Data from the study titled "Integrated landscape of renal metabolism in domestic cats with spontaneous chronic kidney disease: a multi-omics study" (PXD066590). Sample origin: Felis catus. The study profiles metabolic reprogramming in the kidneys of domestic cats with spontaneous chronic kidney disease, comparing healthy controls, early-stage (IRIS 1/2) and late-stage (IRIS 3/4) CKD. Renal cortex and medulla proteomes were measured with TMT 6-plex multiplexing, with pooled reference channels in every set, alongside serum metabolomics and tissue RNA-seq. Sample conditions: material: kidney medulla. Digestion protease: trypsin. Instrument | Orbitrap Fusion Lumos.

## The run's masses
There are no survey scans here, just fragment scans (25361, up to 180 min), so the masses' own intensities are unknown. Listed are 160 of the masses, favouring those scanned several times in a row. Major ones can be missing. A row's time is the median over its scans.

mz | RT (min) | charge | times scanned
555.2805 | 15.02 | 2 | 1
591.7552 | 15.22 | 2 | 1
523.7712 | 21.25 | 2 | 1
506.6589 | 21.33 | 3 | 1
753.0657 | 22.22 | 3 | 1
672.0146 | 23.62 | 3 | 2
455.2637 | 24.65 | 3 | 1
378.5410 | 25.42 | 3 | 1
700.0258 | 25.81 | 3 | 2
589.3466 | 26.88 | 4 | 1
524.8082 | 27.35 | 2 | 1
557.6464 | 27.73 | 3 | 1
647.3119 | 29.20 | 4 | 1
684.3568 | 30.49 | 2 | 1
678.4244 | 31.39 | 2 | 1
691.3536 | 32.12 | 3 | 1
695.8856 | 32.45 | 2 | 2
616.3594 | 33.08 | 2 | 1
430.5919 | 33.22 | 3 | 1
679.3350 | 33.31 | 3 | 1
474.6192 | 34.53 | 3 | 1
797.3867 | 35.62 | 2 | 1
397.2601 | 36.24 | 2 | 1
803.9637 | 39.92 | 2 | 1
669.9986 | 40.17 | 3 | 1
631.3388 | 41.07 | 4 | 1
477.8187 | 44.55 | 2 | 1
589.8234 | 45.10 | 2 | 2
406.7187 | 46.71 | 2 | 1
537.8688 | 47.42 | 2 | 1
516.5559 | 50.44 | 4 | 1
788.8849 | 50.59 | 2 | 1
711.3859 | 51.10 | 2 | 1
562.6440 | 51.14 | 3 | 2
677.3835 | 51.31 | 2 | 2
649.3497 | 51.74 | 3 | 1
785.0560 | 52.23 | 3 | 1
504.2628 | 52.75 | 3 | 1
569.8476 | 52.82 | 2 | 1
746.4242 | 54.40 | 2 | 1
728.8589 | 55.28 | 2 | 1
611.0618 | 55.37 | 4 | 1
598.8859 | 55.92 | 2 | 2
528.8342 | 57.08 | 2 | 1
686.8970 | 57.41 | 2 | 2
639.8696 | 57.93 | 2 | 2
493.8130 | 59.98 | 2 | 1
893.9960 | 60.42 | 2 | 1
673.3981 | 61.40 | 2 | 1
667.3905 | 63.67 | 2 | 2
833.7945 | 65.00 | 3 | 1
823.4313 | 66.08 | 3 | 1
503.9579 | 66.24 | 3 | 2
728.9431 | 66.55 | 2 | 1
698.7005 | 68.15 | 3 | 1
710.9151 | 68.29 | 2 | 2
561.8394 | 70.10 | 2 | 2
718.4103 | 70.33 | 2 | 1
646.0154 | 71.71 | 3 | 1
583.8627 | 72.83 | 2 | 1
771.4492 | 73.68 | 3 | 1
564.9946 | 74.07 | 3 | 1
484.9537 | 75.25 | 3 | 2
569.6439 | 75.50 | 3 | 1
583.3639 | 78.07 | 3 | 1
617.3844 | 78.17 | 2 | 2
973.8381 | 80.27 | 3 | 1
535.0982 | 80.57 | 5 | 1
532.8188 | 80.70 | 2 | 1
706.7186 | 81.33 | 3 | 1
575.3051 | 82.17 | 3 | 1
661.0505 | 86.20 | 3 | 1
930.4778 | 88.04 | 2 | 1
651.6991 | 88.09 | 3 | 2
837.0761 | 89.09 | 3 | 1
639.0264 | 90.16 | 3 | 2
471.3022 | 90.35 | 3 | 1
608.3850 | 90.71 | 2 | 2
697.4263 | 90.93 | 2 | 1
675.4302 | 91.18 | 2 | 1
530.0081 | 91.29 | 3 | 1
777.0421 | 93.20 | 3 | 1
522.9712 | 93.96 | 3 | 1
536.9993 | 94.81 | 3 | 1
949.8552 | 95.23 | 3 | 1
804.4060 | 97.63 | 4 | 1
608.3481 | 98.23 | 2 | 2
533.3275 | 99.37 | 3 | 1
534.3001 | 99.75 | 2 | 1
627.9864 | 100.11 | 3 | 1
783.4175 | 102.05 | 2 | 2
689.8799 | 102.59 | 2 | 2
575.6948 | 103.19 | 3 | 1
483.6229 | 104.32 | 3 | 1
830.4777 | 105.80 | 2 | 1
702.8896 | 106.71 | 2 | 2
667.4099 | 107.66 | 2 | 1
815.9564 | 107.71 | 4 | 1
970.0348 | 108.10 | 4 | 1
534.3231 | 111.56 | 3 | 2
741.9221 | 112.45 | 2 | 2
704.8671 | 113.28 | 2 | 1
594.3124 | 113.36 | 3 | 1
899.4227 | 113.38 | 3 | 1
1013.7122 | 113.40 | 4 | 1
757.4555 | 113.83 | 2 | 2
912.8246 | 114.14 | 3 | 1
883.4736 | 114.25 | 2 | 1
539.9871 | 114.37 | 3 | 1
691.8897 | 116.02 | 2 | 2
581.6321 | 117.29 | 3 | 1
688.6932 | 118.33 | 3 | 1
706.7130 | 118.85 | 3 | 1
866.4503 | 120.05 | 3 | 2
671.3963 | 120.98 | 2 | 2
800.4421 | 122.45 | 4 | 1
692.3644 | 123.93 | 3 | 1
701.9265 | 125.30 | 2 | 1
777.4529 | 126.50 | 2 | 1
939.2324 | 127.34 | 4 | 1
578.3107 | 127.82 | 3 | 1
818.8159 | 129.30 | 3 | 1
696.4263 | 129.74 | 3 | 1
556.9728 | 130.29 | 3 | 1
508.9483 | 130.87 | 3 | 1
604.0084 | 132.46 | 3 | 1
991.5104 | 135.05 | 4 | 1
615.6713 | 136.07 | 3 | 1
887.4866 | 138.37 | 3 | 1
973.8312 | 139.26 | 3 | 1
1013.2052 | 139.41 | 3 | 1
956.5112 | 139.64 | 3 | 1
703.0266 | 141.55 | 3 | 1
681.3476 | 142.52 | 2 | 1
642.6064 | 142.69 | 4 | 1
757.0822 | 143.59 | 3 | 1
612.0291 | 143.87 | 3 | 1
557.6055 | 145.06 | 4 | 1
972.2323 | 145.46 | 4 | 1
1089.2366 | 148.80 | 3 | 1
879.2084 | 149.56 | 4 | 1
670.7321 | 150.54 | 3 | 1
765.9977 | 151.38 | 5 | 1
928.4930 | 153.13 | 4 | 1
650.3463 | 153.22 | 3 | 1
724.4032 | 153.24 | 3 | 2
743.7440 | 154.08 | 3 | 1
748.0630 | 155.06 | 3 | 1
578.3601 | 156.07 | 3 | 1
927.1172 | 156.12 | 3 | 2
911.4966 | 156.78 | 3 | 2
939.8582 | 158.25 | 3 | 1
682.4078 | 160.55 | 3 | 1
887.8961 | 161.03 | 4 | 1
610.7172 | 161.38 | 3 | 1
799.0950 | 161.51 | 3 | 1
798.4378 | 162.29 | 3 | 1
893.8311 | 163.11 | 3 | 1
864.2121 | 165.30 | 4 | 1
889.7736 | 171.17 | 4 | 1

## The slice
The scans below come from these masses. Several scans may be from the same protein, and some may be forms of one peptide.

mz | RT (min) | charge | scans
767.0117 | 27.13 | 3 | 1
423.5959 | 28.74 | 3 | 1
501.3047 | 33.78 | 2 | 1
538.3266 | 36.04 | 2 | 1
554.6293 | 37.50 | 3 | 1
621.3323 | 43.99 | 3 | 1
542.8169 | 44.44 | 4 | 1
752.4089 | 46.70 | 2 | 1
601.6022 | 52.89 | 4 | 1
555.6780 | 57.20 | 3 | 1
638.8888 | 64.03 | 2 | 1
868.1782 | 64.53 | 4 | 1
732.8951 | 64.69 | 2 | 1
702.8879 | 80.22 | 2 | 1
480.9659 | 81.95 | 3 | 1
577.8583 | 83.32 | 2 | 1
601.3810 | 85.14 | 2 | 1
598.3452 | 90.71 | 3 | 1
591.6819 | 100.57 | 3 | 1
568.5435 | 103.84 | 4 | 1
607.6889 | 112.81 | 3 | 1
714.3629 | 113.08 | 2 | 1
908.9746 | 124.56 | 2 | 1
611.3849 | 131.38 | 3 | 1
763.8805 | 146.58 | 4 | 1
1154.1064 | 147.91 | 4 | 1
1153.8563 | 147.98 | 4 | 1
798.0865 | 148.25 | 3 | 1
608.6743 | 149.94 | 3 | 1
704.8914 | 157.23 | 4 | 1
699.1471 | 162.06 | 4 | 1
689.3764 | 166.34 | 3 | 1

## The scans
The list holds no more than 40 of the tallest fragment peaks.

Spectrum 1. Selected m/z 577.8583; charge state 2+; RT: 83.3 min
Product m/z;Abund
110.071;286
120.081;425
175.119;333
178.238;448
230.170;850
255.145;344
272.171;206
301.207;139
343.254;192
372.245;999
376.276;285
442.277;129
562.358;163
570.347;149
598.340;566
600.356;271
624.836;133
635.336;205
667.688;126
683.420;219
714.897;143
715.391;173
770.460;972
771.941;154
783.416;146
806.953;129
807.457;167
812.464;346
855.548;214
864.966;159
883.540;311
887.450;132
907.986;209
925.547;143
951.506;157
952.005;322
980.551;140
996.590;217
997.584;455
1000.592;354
First choice: (tmt)-LEQLGIPR
Confidence in the match: secure
Source protein: Rho GTPase activating protein 1 (ARHGAP1, A0ABI7XRD5)
Matched peaks:
mz,ion
770.460,b5+
230.170,whole tag
812.464,y7+
255.145,y2-NH3+
175.119,y1+
883.540,b6+
600.356,b3+
683.420,y6+
855.548,a6+
272.171,y2+
343.254,b1+
442.277,y4+

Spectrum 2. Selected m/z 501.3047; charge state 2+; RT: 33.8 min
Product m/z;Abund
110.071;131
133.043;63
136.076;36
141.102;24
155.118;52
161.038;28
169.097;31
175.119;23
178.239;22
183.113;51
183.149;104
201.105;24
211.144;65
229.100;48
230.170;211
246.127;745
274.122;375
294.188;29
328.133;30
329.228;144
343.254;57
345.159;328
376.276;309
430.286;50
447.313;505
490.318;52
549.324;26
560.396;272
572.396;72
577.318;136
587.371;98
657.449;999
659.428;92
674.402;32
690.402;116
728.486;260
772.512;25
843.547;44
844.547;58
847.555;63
First choice: no confident match

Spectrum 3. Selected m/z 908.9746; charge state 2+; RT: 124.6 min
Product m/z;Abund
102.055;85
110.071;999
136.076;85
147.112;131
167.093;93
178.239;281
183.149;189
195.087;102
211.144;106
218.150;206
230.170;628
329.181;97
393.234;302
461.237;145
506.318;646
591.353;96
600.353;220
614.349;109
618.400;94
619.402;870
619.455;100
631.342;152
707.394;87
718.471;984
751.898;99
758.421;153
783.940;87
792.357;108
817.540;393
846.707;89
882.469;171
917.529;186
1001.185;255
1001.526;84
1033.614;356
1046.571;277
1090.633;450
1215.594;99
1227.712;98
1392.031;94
First choice: unknown

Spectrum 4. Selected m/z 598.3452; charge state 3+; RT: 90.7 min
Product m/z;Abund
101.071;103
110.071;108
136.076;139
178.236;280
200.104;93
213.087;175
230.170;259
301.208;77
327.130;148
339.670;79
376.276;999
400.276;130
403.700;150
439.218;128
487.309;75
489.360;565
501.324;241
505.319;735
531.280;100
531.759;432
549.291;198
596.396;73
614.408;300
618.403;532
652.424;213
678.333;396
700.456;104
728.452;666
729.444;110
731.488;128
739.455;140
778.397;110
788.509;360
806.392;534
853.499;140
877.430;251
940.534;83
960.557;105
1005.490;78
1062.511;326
First choice: (tmt)-AVTLNPDNSYIK(tmt)
Confidence in the match: secure
Source protein: Interferon induced protein with tetratricopeptide repeats 5 (IFIT5, A0ABI7WJU7)
Matched peaks:
mz,ion
376.276,y1+
728.452,b5+
489.360,y2+
614.408,b4+
230.170,whole tag
501.324,b3+
652.424,y3+
327.130,NPD internal
739.455,y4+
853.499,y5+
136.076,imm(Y)
400.276,b2+
700.456,a5+
940.534,b7+
301.208,b1+
596.396,b4-H2O+

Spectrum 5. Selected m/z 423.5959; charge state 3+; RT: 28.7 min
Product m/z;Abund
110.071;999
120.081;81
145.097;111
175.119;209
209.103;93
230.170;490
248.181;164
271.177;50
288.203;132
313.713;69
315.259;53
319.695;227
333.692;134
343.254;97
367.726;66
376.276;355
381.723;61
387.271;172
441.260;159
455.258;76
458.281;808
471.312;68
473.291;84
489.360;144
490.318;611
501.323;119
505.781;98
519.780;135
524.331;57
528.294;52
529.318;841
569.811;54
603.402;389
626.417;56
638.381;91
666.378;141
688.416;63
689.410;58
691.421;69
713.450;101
First choice: (tmt)-IDAHLNK(tmt)
Confidence in the match: secure
Source protein: Ubiquitin-activating enzyme E1 C-terminal domain-containing protein (UBA6, A0ABI7XLC8)
Matched peaks:
mz,ion
110.071,imm(H)
529.318,b3+
458.281,b2+
490.318,y2+
230.170,whole tag
603.402,y3+
376.276,y1+
666.378,b4+
333.692,b4++
501.323,a3+
343.254,b1+
209.103,AH internal
638.381,a4+
473.291,y2-NH3+
455.258,y6-NH3++
315.259,a1+

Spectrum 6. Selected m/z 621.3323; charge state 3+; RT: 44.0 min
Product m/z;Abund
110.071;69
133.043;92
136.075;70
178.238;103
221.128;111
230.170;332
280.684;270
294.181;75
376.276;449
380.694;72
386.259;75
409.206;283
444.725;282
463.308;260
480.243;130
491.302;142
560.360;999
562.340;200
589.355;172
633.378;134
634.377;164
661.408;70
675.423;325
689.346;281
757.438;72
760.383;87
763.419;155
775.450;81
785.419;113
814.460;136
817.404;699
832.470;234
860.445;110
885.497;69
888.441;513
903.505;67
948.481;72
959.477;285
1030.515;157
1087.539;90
First choice: (tmt)-TWGDAGAAAGGGTPSK(tmt)
Confidence in the match: secure
Source protein: Cyclic nucleotide-binding domain-containing protein (PRKAR2B, A0ABI7XAI9)
Matched peaks:
mz,ion
560.360,y3+
817.404,b6+
888.441,b7+
376.276,y1+
230.170,whole tag
959.477,b8+
689.346,b4+
280.684,y3++
463.308,y2+
832.470,y7+
1030.515,b9+
814.460,y7-H2O+
860.445,a7+
1087.539,b10+
760.383,b5+
775.450,y6+
757.438,y6-H2O+
661.408,y4+
885.497,y8-H2O+
903.505,y8+

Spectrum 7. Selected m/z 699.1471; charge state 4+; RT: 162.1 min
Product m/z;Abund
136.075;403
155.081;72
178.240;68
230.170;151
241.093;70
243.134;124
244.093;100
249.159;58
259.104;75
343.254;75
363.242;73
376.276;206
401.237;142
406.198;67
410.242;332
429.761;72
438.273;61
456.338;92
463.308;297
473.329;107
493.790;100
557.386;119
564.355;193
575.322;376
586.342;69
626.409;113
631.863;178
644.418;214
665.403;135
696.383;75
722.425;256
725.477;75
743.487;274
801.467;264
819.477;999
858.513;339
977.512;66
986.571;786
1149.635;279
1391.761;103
First choice: (tmt)-ILTSVDQYLELVGNSLPGTTSK(tmt)
Confidence in the match: secure
Source protein: PH domain-containing protein (NIBAN2, A0ABI7ZUD5)
Matched peaks:
mz,ion
819.477,y6+
986.571,b7+
136.075,imm(Y)
858.513,b6+
410.242,y6++
463.308,y2+
1149.635,b8+
743.487,b5+
801.467,y6-H2O+
722.425,y5+
644.418,b4+
376.276,y1+
564.355,y3+
230.170,whole tag
401.237,y6-H2O++
665.403,y4+
243.134,LE internal
557.386,b3+
626.409,b4-H2O+
1391.761,b10+
244.093,DQ internal
456.338,b2+
259.104,GNS internal
343.254,b1+
725.477,b5-H2O+
155.081,PG internal
241.093,GNS-H2O internal
406.198,YLE internal

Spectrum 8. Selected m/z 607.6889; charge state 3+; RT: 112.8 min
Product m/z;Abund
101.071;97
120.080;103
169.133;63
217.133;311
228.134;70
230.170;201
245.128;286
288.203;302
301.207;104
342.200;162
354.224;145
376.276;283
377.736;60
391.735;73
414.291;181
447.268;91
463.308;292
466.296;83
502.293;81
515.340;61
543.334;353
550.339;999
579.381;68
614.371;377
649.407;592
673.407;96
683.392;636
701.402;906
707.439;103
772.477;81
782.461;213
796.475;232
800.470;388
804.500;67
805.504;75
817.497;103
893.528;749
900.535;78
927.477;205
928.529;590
First choice: (tmt)-ALEASVQPFVSSK(tmt)
Confidence in the match: secure
Source protein: Enoyl-[acyl-carrier-protein] reductase, mitochondrial (MECR, A0ABI8A2H0)
Matched peaks:
mz,ion
550.339,y3+
701.402,b5+
893.528,y6+
683.392,b5-H2O+
649.407,y4+
928.529,b7+
800.470,b6+
614.371,b4+
543.334,b3+
217.133,PF-CO internal
463.308,y2+
245.128,PF internal
376.276,y1+
796.475,y5+
782.461,b6-H2O+
230.170,whole tag
414.291,b2+
301.207,b1+
120.080,imm(F)
101.071,imm(Q)
673.407,a5+
447.268,y6++
772.477,a6+
502.293,y7-H2O++
900.535,a7+
228.134,VQ internal
515.340,a3+

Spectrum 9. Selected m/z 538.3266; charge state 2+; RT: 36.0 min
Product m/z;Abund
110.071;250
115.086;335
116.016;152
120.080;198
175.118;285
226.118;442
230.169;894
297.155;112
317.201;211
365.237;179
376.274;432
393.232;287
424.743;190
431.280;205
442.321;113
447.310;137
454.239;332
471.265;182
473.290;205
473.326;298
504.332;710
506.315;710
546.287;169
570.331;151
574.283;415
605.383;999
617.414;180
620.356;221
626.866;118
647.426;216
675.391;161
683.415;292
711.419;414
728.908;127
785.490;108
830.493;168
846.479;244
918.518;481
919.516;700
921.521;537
First choice: (tmt)-YLVPQAR
Confidence in the match: secure
Source protein: Lon protease homolog, mitochondrial (LONP1, A0ABI7ZML1)
Matched peaks:
mz,ion
605.383,b3+
230.169,whole tag
506.315,b2+
454.239,y4-NH3+
683.415,y6+
393.232,b1+
175.118,y1+
471.265,y4+
365.237,a1+
830.493,b5+
570.331,y5+
297.155,PQA internal

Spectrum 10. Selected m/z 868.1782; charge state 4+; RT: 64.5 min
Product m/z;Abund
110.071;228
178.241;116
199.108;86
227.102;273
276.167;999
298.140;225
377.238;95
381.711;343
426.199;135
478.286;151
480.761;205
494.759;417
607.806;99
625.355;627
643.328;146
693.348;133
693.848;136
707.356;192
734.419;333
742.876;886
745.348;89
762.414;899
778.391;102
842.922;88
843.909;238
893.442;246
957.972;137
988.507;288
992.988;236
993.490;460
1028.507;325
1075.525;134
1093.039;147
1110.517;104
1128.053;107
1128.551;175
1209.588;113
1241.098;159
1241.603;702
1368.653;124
First choice: (tmt)-FTFHPEPEAQAAQVSDVPATSQRPEQDTR isolated at M+1
Confidence in the match: favoured
Close rivals: (tmt)-FTFHPEPEAQAAQ(deam)VSDVPATSQRPEQDTR [outside chance]
The 1 Da shift has two readings: isotope or deamidation.
Source protein: Coiled-coil domain-containing protein 22 (CCDC22, A0ABI7W8B4)
Matched peaks (top candidate):
mz,ion
276.167,y2+
762.414,b4+
742.876,b11++
1241.603,y23++ M+1
625.355,b3+
993.490,b16++ M+1
494.759,b6++
381.711,b4++
734.419,a4+
1028.507,y19++
988.507,b6+
227.102,PE internal
893.442,y16++
843.909,y15++
992.988,b16++
110.071,imm(H)
298.140,PEA internal
707.356,b10++
1128.551,y21++ M+1
1241.098,y23++
478.286,b2+
643.328,b9++
693.848,y12++ M+1
426.199,PEAQ internal
693.348,y12++
1368.653,y12-NH3+
1128.053,y21++
778.391,b12++
607.806,b8++
377.238,b1+
745.348,y6+
199.108,PE-CO internal

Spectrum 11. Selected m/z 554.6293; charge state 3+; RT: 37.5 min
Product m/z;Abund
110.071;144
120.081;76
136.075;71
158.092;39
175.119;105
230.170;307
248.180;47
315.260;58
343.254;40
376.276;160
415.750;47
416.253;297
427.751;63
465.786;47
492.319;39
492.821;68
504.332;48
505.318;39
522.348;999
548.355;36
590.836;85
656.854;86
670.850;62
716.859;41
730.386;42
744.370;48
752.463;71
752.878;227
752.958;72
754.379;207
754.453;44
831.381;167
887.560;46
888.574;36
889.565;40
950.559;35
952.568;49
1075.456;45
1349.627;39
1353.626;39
First choice: (tmt)-K(tmt)EDVYSC(cam)FR
Confidence in the match: secure
Source protein: Dihydroxyacetone phosphate acyltransferase (GNPAT, A0ABI7XL19)
Matched peaks:
mz,ion
230.170,whole tag
416.253,b3++
831.381,y6+
175.119,y1+
590.836,b6++
120.081,imm(F)
136.075,imm(Y)
670.850,b7++
465.786,b4++
1075.456,y8+
158.092,y1-NH3+

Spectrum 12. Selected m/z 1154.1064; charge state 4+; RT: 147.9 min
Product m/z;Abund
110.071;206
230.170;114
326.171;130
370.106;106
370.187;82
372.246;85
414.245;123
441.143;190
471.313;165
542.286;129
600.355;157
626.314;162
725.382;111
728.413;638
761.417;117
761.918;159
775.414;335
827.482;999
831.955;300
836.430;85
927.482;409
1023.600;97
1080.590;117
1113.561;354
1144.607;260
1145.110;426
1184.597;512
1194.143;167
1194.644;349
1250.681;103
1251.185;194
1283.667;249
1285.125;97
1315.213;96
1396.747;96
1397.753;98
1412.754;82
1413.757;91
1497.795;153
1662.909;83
First choice: (tmt)-AAVEQVPVEPYHIPLSQAEVIQEGSDVTLVAWGTQVHVMR isolated at M+1
Confidence in the match: probable
Source protein: 3-methyl-2-oxobutanoate dehydrogenase (2-methylpropanoyl-transferring) (BCKDHB, A0ABI7XGS7)
Matched peaks:
mz,ion
827.482,b6+
728.413,b5+
1184.597,y10+
1145.110,b19++ M+1
927.482,y8+
1113.561,y9+
1194.644,b20++ M+1
775.414,b12++
831.955,b13++
1144.607,b19++
1283.667,y11+
110.071,imm(H)
1251.185,b21++ M+1
1194.143,b20++
471.313,b3+
626.314,PLSQAE internal
600.355,b4+
1497.795,y13+
326.171,PVE internal
542.286,y4+
230.170,whole tag
1250.681,b21++
1397.753,y12+ M+1
1023.600,b8+
1396.747,y12+
1413.757,b11+ M+1
372.246,b2+
1662.909,b13+
1412.754,b11+

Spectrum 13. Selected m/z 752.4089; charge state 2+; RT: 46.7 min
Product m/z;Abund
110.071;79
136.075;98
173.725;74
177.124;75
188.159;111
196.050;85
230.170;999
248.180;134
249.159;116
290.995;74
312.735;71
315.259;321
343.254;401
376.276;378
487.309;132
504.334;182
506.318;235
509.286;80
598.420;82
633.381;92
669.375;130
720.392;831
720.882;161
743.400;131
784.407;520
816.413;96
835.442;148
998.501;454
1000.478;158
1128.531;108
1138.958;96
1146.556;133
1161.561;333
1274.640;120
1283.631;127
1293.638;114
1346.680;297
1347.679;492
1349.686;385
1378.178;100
First choice: (tmt)-LYYDSEQK(tmt)
Confidence in the match: secure
Source protein: Carbonic anhydrase (CA4, A0ABI7XS31)
Matched peaks:
mz,ion
230.170,whole tag
784.407,b4+
998.501,y6+
343.254,b1+
376.276,y1+
1161.561,y7+
315.259,a1+
506.318,b2+
504.334,y2+
1000.478,b6+
835.442,y5+
487.309,y2-NH3+
743.400,p-H2O++
669.375,b3+
1128.531,b7+
136.075,imm(Y)
633.381,y3+

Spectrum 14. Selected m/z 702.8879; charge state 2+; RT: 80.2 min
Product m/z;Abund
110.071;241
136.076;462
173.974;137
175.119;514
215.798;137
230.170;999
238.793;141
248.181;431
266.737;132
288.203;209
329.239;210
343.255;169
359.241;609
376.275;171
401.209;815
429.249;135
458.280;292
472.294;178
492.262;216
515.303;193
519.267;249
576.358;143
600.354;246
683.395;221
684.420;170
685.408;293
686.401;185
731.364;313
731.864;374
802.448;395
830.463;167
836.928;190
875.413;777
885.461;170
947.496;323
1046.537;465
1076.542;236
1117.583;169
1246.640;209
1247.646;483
First choice: (tmt)-VEGPAFTDAIR
Confidence in the match: secure
Source protein: PH domain-containing protein (NIBAN2, A0ABI7ZUD5)
Matched peaks:
mz,ion
230.170,whole tag
359.241,y3+
175.119,y1+
1046.537,b8+
947.496,y9+
458.280,b2+
1076.542,y10+
683.395,b5+
329.239,b1+
288.203,y2+
515.303,b3+
1117.583,b9+
830.463,b6+

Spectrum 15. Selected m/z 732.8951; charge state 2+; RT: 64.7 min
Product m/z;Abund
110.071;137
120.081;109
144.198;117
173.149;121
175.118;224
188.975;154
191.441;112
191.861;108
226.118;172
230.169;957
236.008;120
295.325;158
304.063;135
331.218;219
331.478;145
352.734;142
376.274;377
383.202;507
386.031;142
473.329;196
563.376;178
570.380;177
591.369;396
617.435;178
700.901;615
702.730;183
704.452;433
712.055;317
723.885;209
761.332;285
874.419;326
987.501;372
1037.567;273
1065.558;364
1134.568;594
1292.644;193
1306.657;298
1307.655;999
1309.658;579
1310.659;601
First choice: (tmt)-TFLLNSC(cam)PQR
Confidence in the match: secure
Source protein: IgG receptor FcRn large subunit p51 (FCGRT, A0ABI7ZP68)
Matched peaks:
mz,ion
230.169,whole tag
1134.568,y9+
383.202,y3-NH3+
704.452,b4+
591.369,b3+
987.501,y8+
1065.558,b7+
874.419,y7+
761.332,y6+
1037.567,a7+
175.118,y1+
331.218,b1+
723.885,p-H2O++
563.376,a3+
120.081,imm(F)

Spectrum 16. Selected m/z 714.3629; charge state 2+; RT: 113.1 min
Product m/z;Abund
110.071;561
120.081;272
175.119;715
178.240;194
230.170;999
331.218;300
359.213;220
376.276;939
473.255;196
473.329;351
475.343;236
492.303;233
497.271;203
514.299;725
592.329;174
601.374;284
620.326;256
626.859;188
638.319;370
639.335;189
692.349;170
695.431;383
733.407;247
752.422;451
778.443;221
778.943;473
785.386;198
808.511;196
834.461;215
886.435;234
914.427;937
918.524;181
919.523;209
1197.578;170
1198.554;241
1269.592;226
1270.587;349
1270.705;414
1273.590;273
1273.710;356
First choice: (tmt)-TFC(cam)FEPLER
Confidence in the match: secure
Source protein: Ubiquitin-activating enzyme E1 C-terminal domain-containing protein (UBA6, A0ABI7XLC8)
Matched peaks:
mz,ion
230.170,whole tag
914.427,b5+
514.299,y4+
175.119,y1+
638.319,b3+
331.218,b1+
120.081,imm(F)
886.435,a5+
497.271,y4-NH3+
785.386,b4+
Probably mixed in: (tmt)-ENFITFAK(tmt) (2+), giving y1+ 376.276, b2+ 473.255, b3+ 620.326, y4+ 695.431, b4+ 733.407, y5+ 808.511, b5+ 834.461

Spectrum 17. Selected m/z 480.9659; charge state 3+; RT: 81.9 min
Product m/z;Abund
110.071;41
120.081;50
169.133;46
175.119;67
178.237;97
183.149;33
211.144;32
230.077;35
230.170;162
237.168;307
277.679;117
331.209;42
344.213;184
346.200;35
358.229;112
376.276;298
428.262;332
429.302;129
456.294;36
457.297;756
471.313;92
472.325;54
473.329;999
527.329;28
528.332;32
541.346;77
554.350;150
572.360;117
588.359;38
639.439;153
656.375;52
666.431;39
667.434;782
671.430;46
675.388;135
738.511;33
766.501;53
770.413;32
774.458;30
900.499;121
First choice: (tmt)-NIPLVSDPK(tmt)
Confidence in the match: secure
Source protein: Peroxiredoxin-1 (PRDX1, A0ABI8A017)
Matched peaks:
mz,ion
473.329,y2+
667.434,b4+
457.297,b2+
237.168,y2++
376.276,y1+
344.213,b1+
230.170,whole tag
639.439,a4+
554.350,b3+
675.388,y4+
429.302,a2+
766.501,b5+
588.359,y3+
738.511,a5+
183.149,IP-CO internal
211.144,IP internal
774.458,y5+

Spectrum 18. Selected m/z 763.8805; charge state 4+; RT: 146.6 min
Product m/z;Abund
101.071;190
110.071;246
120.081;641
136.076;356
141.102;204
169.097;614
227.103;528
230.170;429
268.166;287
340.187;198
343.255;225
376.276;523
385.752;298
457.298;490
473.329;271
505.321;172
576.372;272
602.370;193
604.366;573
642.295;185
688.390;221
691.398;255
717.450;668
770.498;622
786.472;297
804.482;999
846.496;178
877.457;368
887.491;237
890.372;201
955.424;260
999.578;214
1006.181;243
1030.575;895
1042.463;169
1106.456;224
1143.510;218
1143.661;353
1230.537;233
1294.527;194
First choice: (tmt)-LNFLSPELPAVAEFSTSETM(ox)GHSADR isolated at M+1
Confidence in the match: probable
Source protein: Trifunctional enzyme subunit beta, mitochondrial (HADHB, A0ABI7XL76)
Matched peaks:
mz,ion
804.482,b5+
1030.575,b7+
717.450,b4+
120.081,imm(F)
169.097,PA internal
604.366,b3+
227.103,PE internal
457.298,b2+
230.170,whole tag
1143.661,b8+
786.472,b5-H2O+
268.166,PAV internal
576.372,a3+
955.424,y9-CH4SO+
110.071,imm(H)
1230.537,y12-CH4SO+
343.255,b1+
1106.456,y10+
1143.510,y11-CH4SO+
141.102,PA-CO internal
890.372,y8+
340.187,PEL internal
1294.527,y12+
642.295,y6+

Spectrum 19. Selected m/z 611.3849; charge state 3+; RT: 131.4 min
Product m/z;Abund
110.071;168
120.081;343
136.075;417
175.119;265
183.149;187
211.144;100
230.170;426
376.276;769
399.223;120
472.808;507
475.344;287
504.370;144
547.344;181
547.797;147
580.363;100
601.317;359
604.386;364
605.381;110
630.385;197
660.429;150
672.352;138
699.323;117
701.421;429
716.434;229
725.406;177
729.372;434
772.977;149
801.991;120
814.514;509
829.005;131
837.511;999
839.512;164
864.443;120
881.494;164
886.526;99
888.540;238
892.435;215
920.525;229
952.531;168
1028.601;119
First choice: (tmt)-GLFIIDEK(tmt)GILR
Confidence in the match: secure
Source protein: Peroxiredoxin-1 (PRDX1, A0ABI8A017)
Matched peaks:
mz,ion
472.808,y6++
230.170,whole tag
120.081,imm(F)
175.119,y1+
888.540,b6+
716.434,b9++
547.344,b3+
660.429,b4+
772.977,b10++
605.381,p-H2O+++

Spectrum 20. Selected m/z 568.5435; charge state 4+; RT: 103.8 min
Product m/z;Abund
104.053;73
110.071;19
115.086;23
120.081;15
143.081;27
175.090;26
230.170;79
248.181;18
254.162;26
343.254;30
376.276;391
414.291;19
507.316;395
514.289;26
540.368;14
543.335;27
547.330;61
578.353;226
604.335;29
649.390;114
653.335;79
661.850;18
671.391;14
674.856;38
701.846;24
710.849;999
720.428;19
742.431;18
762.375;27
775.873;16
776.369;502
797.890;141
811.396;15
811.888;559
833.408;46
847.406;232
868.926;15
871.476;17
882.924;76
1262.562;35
First choice: (tmt)-LAEQAERYDDMAAAMK(tmt)
Confidence in the match: secure
Source protein: 14-3-3 domain-containing protein (YWHAB, A0ABI7YDN1)
Matched peaks:
mz,ion
710.849,b10++
811.888,b12++
776.369,b11++
507.316,y2+
376.276,y1+
847.406,b13++
578.353,y3+
649.390,y4+
230.170,whole tag
653.335,b9++
882.924,b14++
104.053,imm(M)
343.254,b1+
143.081,AA internal
543.335,b3+
254.162,y2++
514.289,b7++
701.846,b10-H2O++
115.086,AA-CO internal
414.291,b2+
720.428,y5+
742.431,b5+
871.476,b6+
671.391,b4+

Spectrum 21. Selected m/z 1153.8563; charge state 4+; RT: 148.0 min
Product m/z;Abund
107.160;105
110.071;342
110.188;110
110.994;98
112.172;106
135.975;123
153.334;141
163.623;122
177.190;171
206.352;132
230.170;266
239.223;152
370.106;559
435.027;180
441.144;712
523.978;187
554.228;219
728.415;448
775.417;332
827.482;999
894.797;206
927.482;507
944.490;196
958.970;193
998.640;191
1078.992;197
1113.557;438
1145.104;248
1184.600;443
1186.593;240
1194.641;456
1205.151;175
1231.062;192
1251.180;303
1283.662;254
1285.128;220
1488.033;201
First choice: (tmt)-AAVEQVPVEPYHIPLSQAEVIQEGSDVTLVAWGTQVHVMR
Confidence in the match: uncertain
Source protein: 3-methyl-2-oxobutanoate dehydrogenase (2-methylpropanoyl-transferring) (BCKDHB, A0ABI7XGS7), if the peptide is right
Matched peaks:
mz,ion
827.482,b6+
927.482,y8+
728.415,b5+
1184.600,y10+
1113.557,y9+
110.071,imm(H)
775.417,b12++
230.170,whole tag
1283.662,y11+

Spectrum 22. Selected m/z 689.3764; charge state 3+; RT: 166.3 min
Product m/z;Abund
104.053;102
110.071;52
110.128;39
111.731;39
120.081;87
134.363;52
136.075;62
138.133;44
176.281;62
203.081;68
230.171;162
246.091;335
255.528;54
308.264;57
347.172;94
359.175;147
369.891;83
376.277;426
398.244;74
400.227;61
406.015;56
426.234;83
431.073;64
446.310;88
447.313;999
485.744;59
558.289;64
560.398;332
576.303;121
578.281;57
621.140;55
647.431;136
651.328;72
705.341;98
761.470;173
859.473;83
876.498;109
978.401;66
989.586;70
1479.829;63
First choice: MNLFQAITSALDNSLAK(tmt)
Confidence in the match: secure
Source protein: 3-methyl-2-oxobutanoate dehydrogenase (2-methylpropanoyl-transferring) (BCKDHB, A0ABI7XGS7)
Matched peaks:
mz,ion
447.313,y2+
376.277,y1+
246.091,b2+
560.398,y3+
761.470,y5+
230.171,whole tag
359.175,b3+
647.431,y4+
876.498,y6+
104.053,imm(M)
705.341,b6+
347.172,FQA internal
120.081,imm(F)
859.473,y6-NH3+
989.586,y7+

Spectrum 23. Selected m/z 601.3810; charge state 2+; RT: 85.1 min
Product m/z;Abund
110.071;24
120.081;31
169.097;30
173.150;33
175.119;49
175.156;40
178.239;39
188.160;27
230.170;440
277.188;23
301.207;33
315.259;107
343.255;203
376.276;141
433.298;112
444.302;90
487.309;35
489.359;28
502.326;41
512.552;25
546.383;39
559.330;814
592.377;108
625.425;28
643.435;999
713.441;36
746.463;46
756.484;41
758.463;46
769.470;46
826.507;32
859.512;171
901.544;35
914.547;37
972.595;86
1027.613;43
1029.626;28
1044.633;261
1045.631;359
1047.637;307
First choice: (tmt)-LTDPLGK(tmt)
Confidence in the match: secure
Source protein: Cystathionine beta-synthase (CBS, A0ABI7ZK01)
Matched peaks:
mz,ion
643.435,y4+
559.330,b3+
230.170,whole tag
343.255,b1+
859.512,y6+
376.276,y1+
433.298,y2+
592.377,p-H2O++
315.259,a1+
444.302,b2+
769.470,b5+
758.463,y5+
546.383,y3+
625.425,y4-H2O+

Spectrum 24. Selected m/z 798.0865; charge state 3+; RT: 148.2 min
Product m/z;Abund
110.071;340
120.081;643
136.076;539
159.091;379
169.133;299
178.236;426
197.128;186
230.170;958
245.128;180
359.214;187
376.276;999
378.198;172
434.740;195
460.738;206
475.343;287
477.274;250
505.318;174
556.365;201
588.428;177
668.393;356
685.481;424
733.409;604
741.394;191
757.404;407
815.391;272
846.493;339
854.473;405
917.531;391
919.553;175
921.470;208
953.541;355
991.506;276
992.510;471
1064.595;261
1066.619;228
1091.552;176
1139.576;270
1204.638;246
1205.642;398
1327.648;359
First choice: (tmt)-EIFNIAFPEEQAEAVAVER isolated at M+1
Confidence in the match: favoured
Source protein: Lon protease homolog, mitochondrial (LONP1, A0ABI7ZML1), if the peptide is right
Matched peaks:
mz,ion
230.170,whole tag
120.081,imm(F)
733.409,b4+
917.531,b6+
1327.648,y12+
846.493,b5+
1064.595,b7+
359.214,b1+

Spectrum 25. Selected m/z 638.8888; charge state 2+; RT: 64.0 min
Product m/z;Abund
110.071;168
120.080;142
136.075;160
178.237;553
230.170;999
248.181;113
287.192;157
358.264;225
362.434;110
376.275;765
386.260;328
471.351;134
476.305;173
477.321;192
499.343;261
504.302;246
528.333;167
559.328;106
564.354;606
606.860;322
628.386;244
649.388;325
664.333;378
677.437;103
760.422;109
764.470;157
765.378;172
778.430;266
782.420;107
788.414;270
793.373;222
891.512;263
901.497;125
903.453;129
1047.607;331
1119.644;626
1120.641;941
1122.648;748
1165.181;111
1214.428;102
First choice: (tmt)-GVIEC(cam)LK(tmt)
Confidence in the match: secure
Source protein: Isocitrate dehydrogenase [NAD] subunit, mitochondrial (IDH3B, A0ABI7Z059)
Matched peaks:
mz,ion
230.170,whole tag
376.275,y1+
386.260,b2+
649.388,y3+
788.414,b5+
778.430,y4+
891.512,y5+
499.343,b3+
628.386,b4+
358.264,a2+
287.192,b1+
471.351,a3+
901.497,b6+
760.422,y4-H2O+

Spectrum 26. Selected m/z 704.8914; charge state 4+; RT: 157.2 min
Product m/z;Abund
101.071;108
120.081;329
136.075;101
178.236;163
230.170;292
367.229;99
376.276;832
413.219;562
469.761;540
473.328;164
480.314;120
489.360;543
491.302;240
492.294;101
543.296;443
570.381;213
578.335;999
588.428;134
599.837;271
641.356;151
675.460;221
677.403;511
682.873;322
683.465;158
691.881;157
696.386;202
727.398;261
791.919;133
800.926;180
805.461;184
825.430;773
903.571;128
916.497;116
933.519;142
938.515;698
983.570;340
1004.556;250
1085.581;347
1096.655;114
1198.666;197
First choice: (tmt)-HITDEIFLTTAEVIAQQVSDK(tmt)
Confidence in the match: secure
Source protein: Malic enzyme (ME1, A0ABI7X4M8)
Matched peaks:
mz,ion
578.335,y3+
376.276,y1+
825.430,b5+
938.515,b6+
413.219,b5++
469.761,b6++
677.403,y4+
543.296,b7++
1085.581,b7+
120.081,imm(F)
230.170,whole tag
599.837,b8++
727.398,b11-H2O++
1004.556,y7+
491.302,y2+
696.386,b4+
1198.666,b8+
805.461,y5+
800.926,b12++
691.881,b10-H2O++
641.356,b9-H2O++
933.519,y6+
791.919,b12-H2O++
480.314,b2+
916.497,y6-NH3+
101.071,imm(Q)
367.229,b1+

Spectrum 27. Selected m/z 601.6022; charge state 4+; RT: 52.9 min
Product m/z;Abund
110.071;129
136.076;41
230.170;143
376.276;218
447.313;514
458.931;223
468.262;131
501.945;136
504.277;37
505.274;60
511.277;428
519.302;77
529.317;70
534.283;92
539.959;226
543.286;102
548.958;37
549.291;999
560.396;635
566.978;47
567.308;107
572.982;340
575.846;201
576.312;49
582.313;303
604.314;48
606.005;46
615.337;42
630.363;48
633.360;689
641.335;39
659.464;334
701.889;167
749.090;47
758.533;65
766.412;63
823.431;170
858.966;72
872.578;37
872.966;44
First choice: (tmt)-LGETYK(tmt)DHENVVIAK(tmt)
Confidence in the match: secure
Source protein: Protein disulfide-isomerase (P4HB, A0ABI7YP54)
Matched peaks:
mz,ion
549.291,b10+++
633.360,b7++
560.396,y3+
447.313,y2+
511.277,b9+++
659.464,y4+
582.313,b11+++
376.276,y1+
575.846,b6++
823.431,b10++
701.889,b8++
230.170,whole tag
468.262,b8+++
110.071,imm(H)
529.317,b3+
758.533,y5+
766.412,b9++
630.363,b4+
872.966,b11++
615.337,b12+++
136.076,imm(Y)
872.578,y6+

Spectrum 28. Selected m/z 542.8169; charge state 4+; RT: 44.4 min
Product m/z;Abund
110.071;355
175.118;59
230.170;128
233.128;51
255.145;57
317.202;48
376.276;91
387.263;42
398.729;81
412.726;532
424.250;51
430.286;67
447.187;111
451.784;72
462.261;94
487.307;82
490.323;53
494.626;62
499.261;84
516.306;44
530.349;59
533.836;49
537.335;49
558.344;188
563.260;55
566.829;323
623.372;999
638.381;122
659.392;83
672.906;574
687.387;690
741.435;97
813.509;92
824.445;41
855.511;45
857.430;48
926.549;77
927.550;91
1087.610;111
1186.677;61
First choice: (tmt)-SLGAEHVLTEEQLRK(tmt)
Confidence in the match: secure
Source protein: Enoyl-[acyl-carrier-protein] reductase, mitochondrial (MECR, A0ABI8A2H0)
Matched peaks:
mz,ion
623.372,y8++
687.387,b5+
672.906,y9++
412.726,b6++
110.071,imm(H)
566.829,y7++
558.344,b4+
230.170,whole tag
741.435,y10++
462.261,b7++
376.276,y1+
659.392,a5+
487.307,b3+
451.784,y5++
430.286,b2+
494.626,y10+++
530.349,a4+
317.202,b1+
516.306,y6++
387.263,y4++
824.445,b6+

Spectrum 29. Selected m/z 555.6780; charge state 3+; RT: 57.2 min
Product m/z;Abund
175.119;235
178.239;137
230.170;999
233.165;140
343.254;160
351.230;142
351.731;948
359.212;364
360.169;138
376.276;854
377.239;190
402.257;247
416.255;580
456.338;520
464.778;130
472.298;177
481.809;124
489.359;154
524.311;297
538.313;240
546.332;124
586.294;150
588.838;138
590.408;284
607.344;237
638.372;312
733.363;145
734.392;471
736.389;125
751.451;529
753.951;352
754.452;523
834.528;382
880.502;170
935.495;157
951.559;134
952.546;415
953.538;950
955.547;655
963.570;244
First choice: (tmt)-K(tmt)DEPFTLK(tmt)
Confidence in the match: secure
Source protein: PDZ domain-containing protein (GIPC2, A0ABI7XIZ9)
Matched peaks:
mz,ion
230.170,whole tag
351.731,b2++
376.276,y1+
416.255,b3++
834.528,y5+
590.408,y3+
963.570,y6+
538.313,b5++
489.359,y2+
588.838,b6++
464.778,b4++

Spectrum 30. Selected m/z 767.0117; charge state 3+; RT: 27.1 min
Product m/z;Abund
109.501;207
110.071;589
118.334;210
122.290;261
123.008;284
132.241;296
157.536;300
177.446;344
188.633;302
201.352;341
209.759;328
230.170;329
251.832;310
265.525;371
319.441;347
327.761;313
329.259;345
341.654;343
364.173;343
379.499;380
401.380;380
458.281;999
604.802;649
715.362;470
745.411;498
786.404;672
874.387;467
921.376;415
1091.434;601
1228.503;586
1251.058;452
First choice: (tmt)-LDPC(cam)ALGDHGC(cam)EHSC(cam)VSR
Confidence in the match: probable
Source protein: VWFA domain-containing protein (MATN2, A0ABI7ZMB3)
Matched peaks:
mz,ion
458.281,b2+
786.404,b5+
604.802,b9++
1091.434,y9+
110.071,imm(H)
1228.503,y10+
715.362,b4+
874.387,y7+
921.376,y16++
364.173,y6-H2O++
230.170,whole tag

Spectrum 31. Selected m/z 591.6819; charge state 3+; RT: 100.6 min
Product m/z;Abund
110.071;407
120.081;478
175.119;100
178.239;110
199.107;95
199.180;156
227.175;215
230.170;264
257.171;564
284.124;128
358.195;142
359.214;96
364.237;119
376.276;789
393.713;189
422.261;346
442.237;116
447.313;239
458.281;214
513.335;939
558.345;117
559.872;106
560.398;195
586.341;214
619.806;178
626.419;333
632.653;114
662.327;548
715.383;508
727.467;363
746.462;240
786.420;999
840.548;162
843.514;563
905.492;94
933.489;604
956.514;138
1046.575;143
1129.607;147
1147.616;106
First choice: (tmt)-EVQEAFLTLHK(tmt)
Confidence in the match: secure
Source protein: Alpha-ketoglutarate-dependent dioxygenase FTO (FTO, A0ABI7W0K1)
Matched peaks:
mz,ion
786.420,b5+
513.335,y2+
376.276,y1+
933.489,b6+
257.171,y2++
715.383,b4+
120.081,imm(F)
110.071,imm(H)
727.467,y4+
626.419,y3+
230.170,whole tag
458.281,b2+
586.341,b3+
840.548,y5+
1129.607,b8-H2O+
1046.575,b7+
364.237,y4++
558.345,a3+
1147.616,b8+
359.214,b1+
905.492,a6+

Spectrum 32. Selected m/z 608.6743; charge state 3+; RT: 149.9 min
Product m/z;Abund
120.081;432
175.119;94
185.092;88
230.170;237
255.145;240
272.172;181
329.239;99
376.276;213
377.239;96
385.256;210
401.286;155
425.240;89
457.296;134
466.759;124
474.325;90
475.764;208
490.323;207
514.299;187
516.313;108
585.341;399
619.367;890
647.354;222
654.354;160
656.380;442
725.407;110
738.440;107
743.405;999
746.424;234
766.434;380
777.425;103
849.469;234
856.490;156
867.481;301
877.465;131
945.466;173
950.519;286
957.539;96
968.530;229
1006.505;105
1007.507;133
First choice: (tmt)-FLEFTTLSAAELPR
Confidence in the match: secure
Source protein: Raftlin, lipid raft linker 1 (RFTN1, A0ABI7YLI6)
Matched peaks:
mz,ion
743.405,y7+
619.367,b3+
120.081,imm(F)
585.341,y5+
766.434,b4+
867.481,b5+
950.519,b6-H2O+
255.145,y2-NH3+
230.170,whole tag
849.469,b5-H2O+
968.530,b6+
385.256,y3+
490.323,b2+
514.299,y4+
272.172,y2+
856.490,y8+
738.440,a4+
377.239,b1+
957.539,y9+
175.119,y1+
Probably mixed in: (tmt)-VQQAC(cam)EMVMDILR (3+), giving y3+ 401.286, b2+ 457.296, y4+ 516.313, y5+ 647.354, y6+ 746.424, y7+ 877.465, b6+ 945.466, y8+ 1006.505

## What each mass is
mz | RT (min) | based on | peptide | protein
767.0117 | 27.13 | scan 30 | (tmt)-LDPC(cam)ALGDHGC(cam)EHSC(cam)VSR | MATN2
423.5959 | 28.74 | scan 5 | (tmt)-IDAHLNK(tmt) | UBA6
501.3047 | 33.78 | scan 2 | no label | -
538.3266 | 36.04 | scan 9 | (tmt)-YLVPQAR | LONP1
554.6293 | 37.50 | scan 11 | (tmt)-K(tmt)EDVYSC(cam)FR | GNPAT
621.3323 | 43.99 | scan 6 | (tmt)-TWGDAGAAAGGGTPSK(tmt) | PRKAR2B
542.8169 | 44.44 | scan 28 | (tmt)-SLGAEHVLTEEQLRK(tmt) | MECR
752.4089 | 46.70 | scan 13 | (tmt)-LYYDSEQK(tmt) | CA4
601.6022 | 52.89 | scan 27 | (tmt)-LGETYK(tmt)DHENVVIAK(tmt) | P4HB
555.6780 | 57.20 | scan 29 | (tmt)-K(tmt)DEPFTLK(tmt) | GIPC2
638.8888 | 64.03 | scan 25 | (tmt)-GVIEC(cam)LK(tmt) | IDH3B
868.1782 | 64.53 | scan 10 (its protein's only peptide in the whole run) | (tmt)-FTFHPEPEAQAAQVSDVPATSQRPEQDTR isolated at M+1 (uncertain) | CCDC22 (rests on one peptide)
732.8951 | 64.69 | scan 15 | (tmt)-TFLLNSC(cam)PQR | FCGRT
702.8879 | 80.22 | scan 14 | (tmt)-VEGPAFTDAIR | NIBAN2
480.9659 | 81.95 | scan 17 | (tmt)-NIPLVSDPK(tmt) | PRDX1
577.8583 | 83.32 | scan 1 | (tmt)-LEQLGIPR | ARHGAP1
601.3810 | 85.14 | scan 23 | (tmt)-LTDPLGK(tmt) | CBS
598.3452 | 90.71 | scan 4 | (tmt)-AVTLNPDNSYIK(tmt) | IFIT5
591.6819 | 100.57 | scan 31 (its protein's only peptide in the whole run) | (tmt)-EVQEAFLTLHK(tmt) | FTO (rests on one peptide)
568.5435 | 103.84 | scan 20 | (tmt)-LAEQAERYDDMAAAMK(tmt) | YWHAB
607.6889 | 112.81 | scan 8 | (tmt)-ALEASVQPFVSSK(tmt) | MECR
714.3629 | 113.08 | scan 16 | (tmt)-TFC(cam)FEPLER | UBA6
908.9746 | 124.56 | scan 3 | no label | -
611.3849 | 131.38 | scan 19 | (tmt)-GLFIIDEK(tmt)GILR | PRDX1
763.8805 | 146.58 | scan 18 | (tmt)-LNFLSPELPAVAEFSTSETM(ox)GHSADR isolated at M+1 | HADHB
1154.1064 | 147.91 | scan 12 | (tmt)-AAVEQVPVEPYHIPLSQAEVIQEGSDVTLVAWGTQVHVMR isolated at M+1 | BCKDHB
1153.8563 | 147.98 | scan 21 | (tmt)-AAVEQVPVEPYHIPLSQAEVIQEGSDVTLVAWGTQVHVMR (uncertain) | BCKDHB, if the peptide is right
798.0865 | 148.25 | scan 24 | (tmt)-EIFNIAFPEEQAEAVAVER isolated at M+1 (uncertain) | LONP1, if the peptide is right
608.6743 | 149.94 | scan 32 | (tmt)-FLEFTTLSAAELPR | RFTN1
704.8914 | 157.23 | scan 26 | (tmt)-HITDEIFLTTAEVIAQQVSDK(tmt) | ME1
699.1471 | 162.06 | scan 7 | (tmt)-ILTSVDQYLELVGNSLPGTTSK(tmt) | NIBAN2
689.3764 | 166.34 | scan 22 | MNLFQAITSALDNSLAK(tmt) | BCKDHB

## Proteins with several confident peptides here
- Scans 5 and 16: 2 peptides of Ubiquitin-activating enzyme E1 C-terminal domain-containing protein (UBA6, A0ABI7XLC8). These scans cover residues 296-304 and 538-544 of its 1052 residues.
- Scans 7 and 14: 2 peptides of PH domain-containing protein (NIBAN2, A0ABI7ZUD5). These scans cover residues 159-180 and 239-249 of its 780 residues.
- Scans 8 and 28: 2 peptides of Enoyl-[acyl-carrier-protein] reductase, mitochondrial (MECR, A0ABI8A2H0). These scans cover residues 154-168 and 280-292 of its 298 residues.
- Scans 12 and 22: 2 peptides of 3-methyl-2-oxobutanoate dehydrogenase (2-methylpropanoyl-transferring) (BCKDHB, A0ABI7XGS7). These scans cover residues 107-123 and 282-321 of its 428 residues. Scan 21 may belong here too.
- Scans 17 and 19: 2 peptides of Peroxiredoxin-1 (PRDX1, A0ABI8A017). These scans cover residues 116-124 and 144-155 of its 214 residues.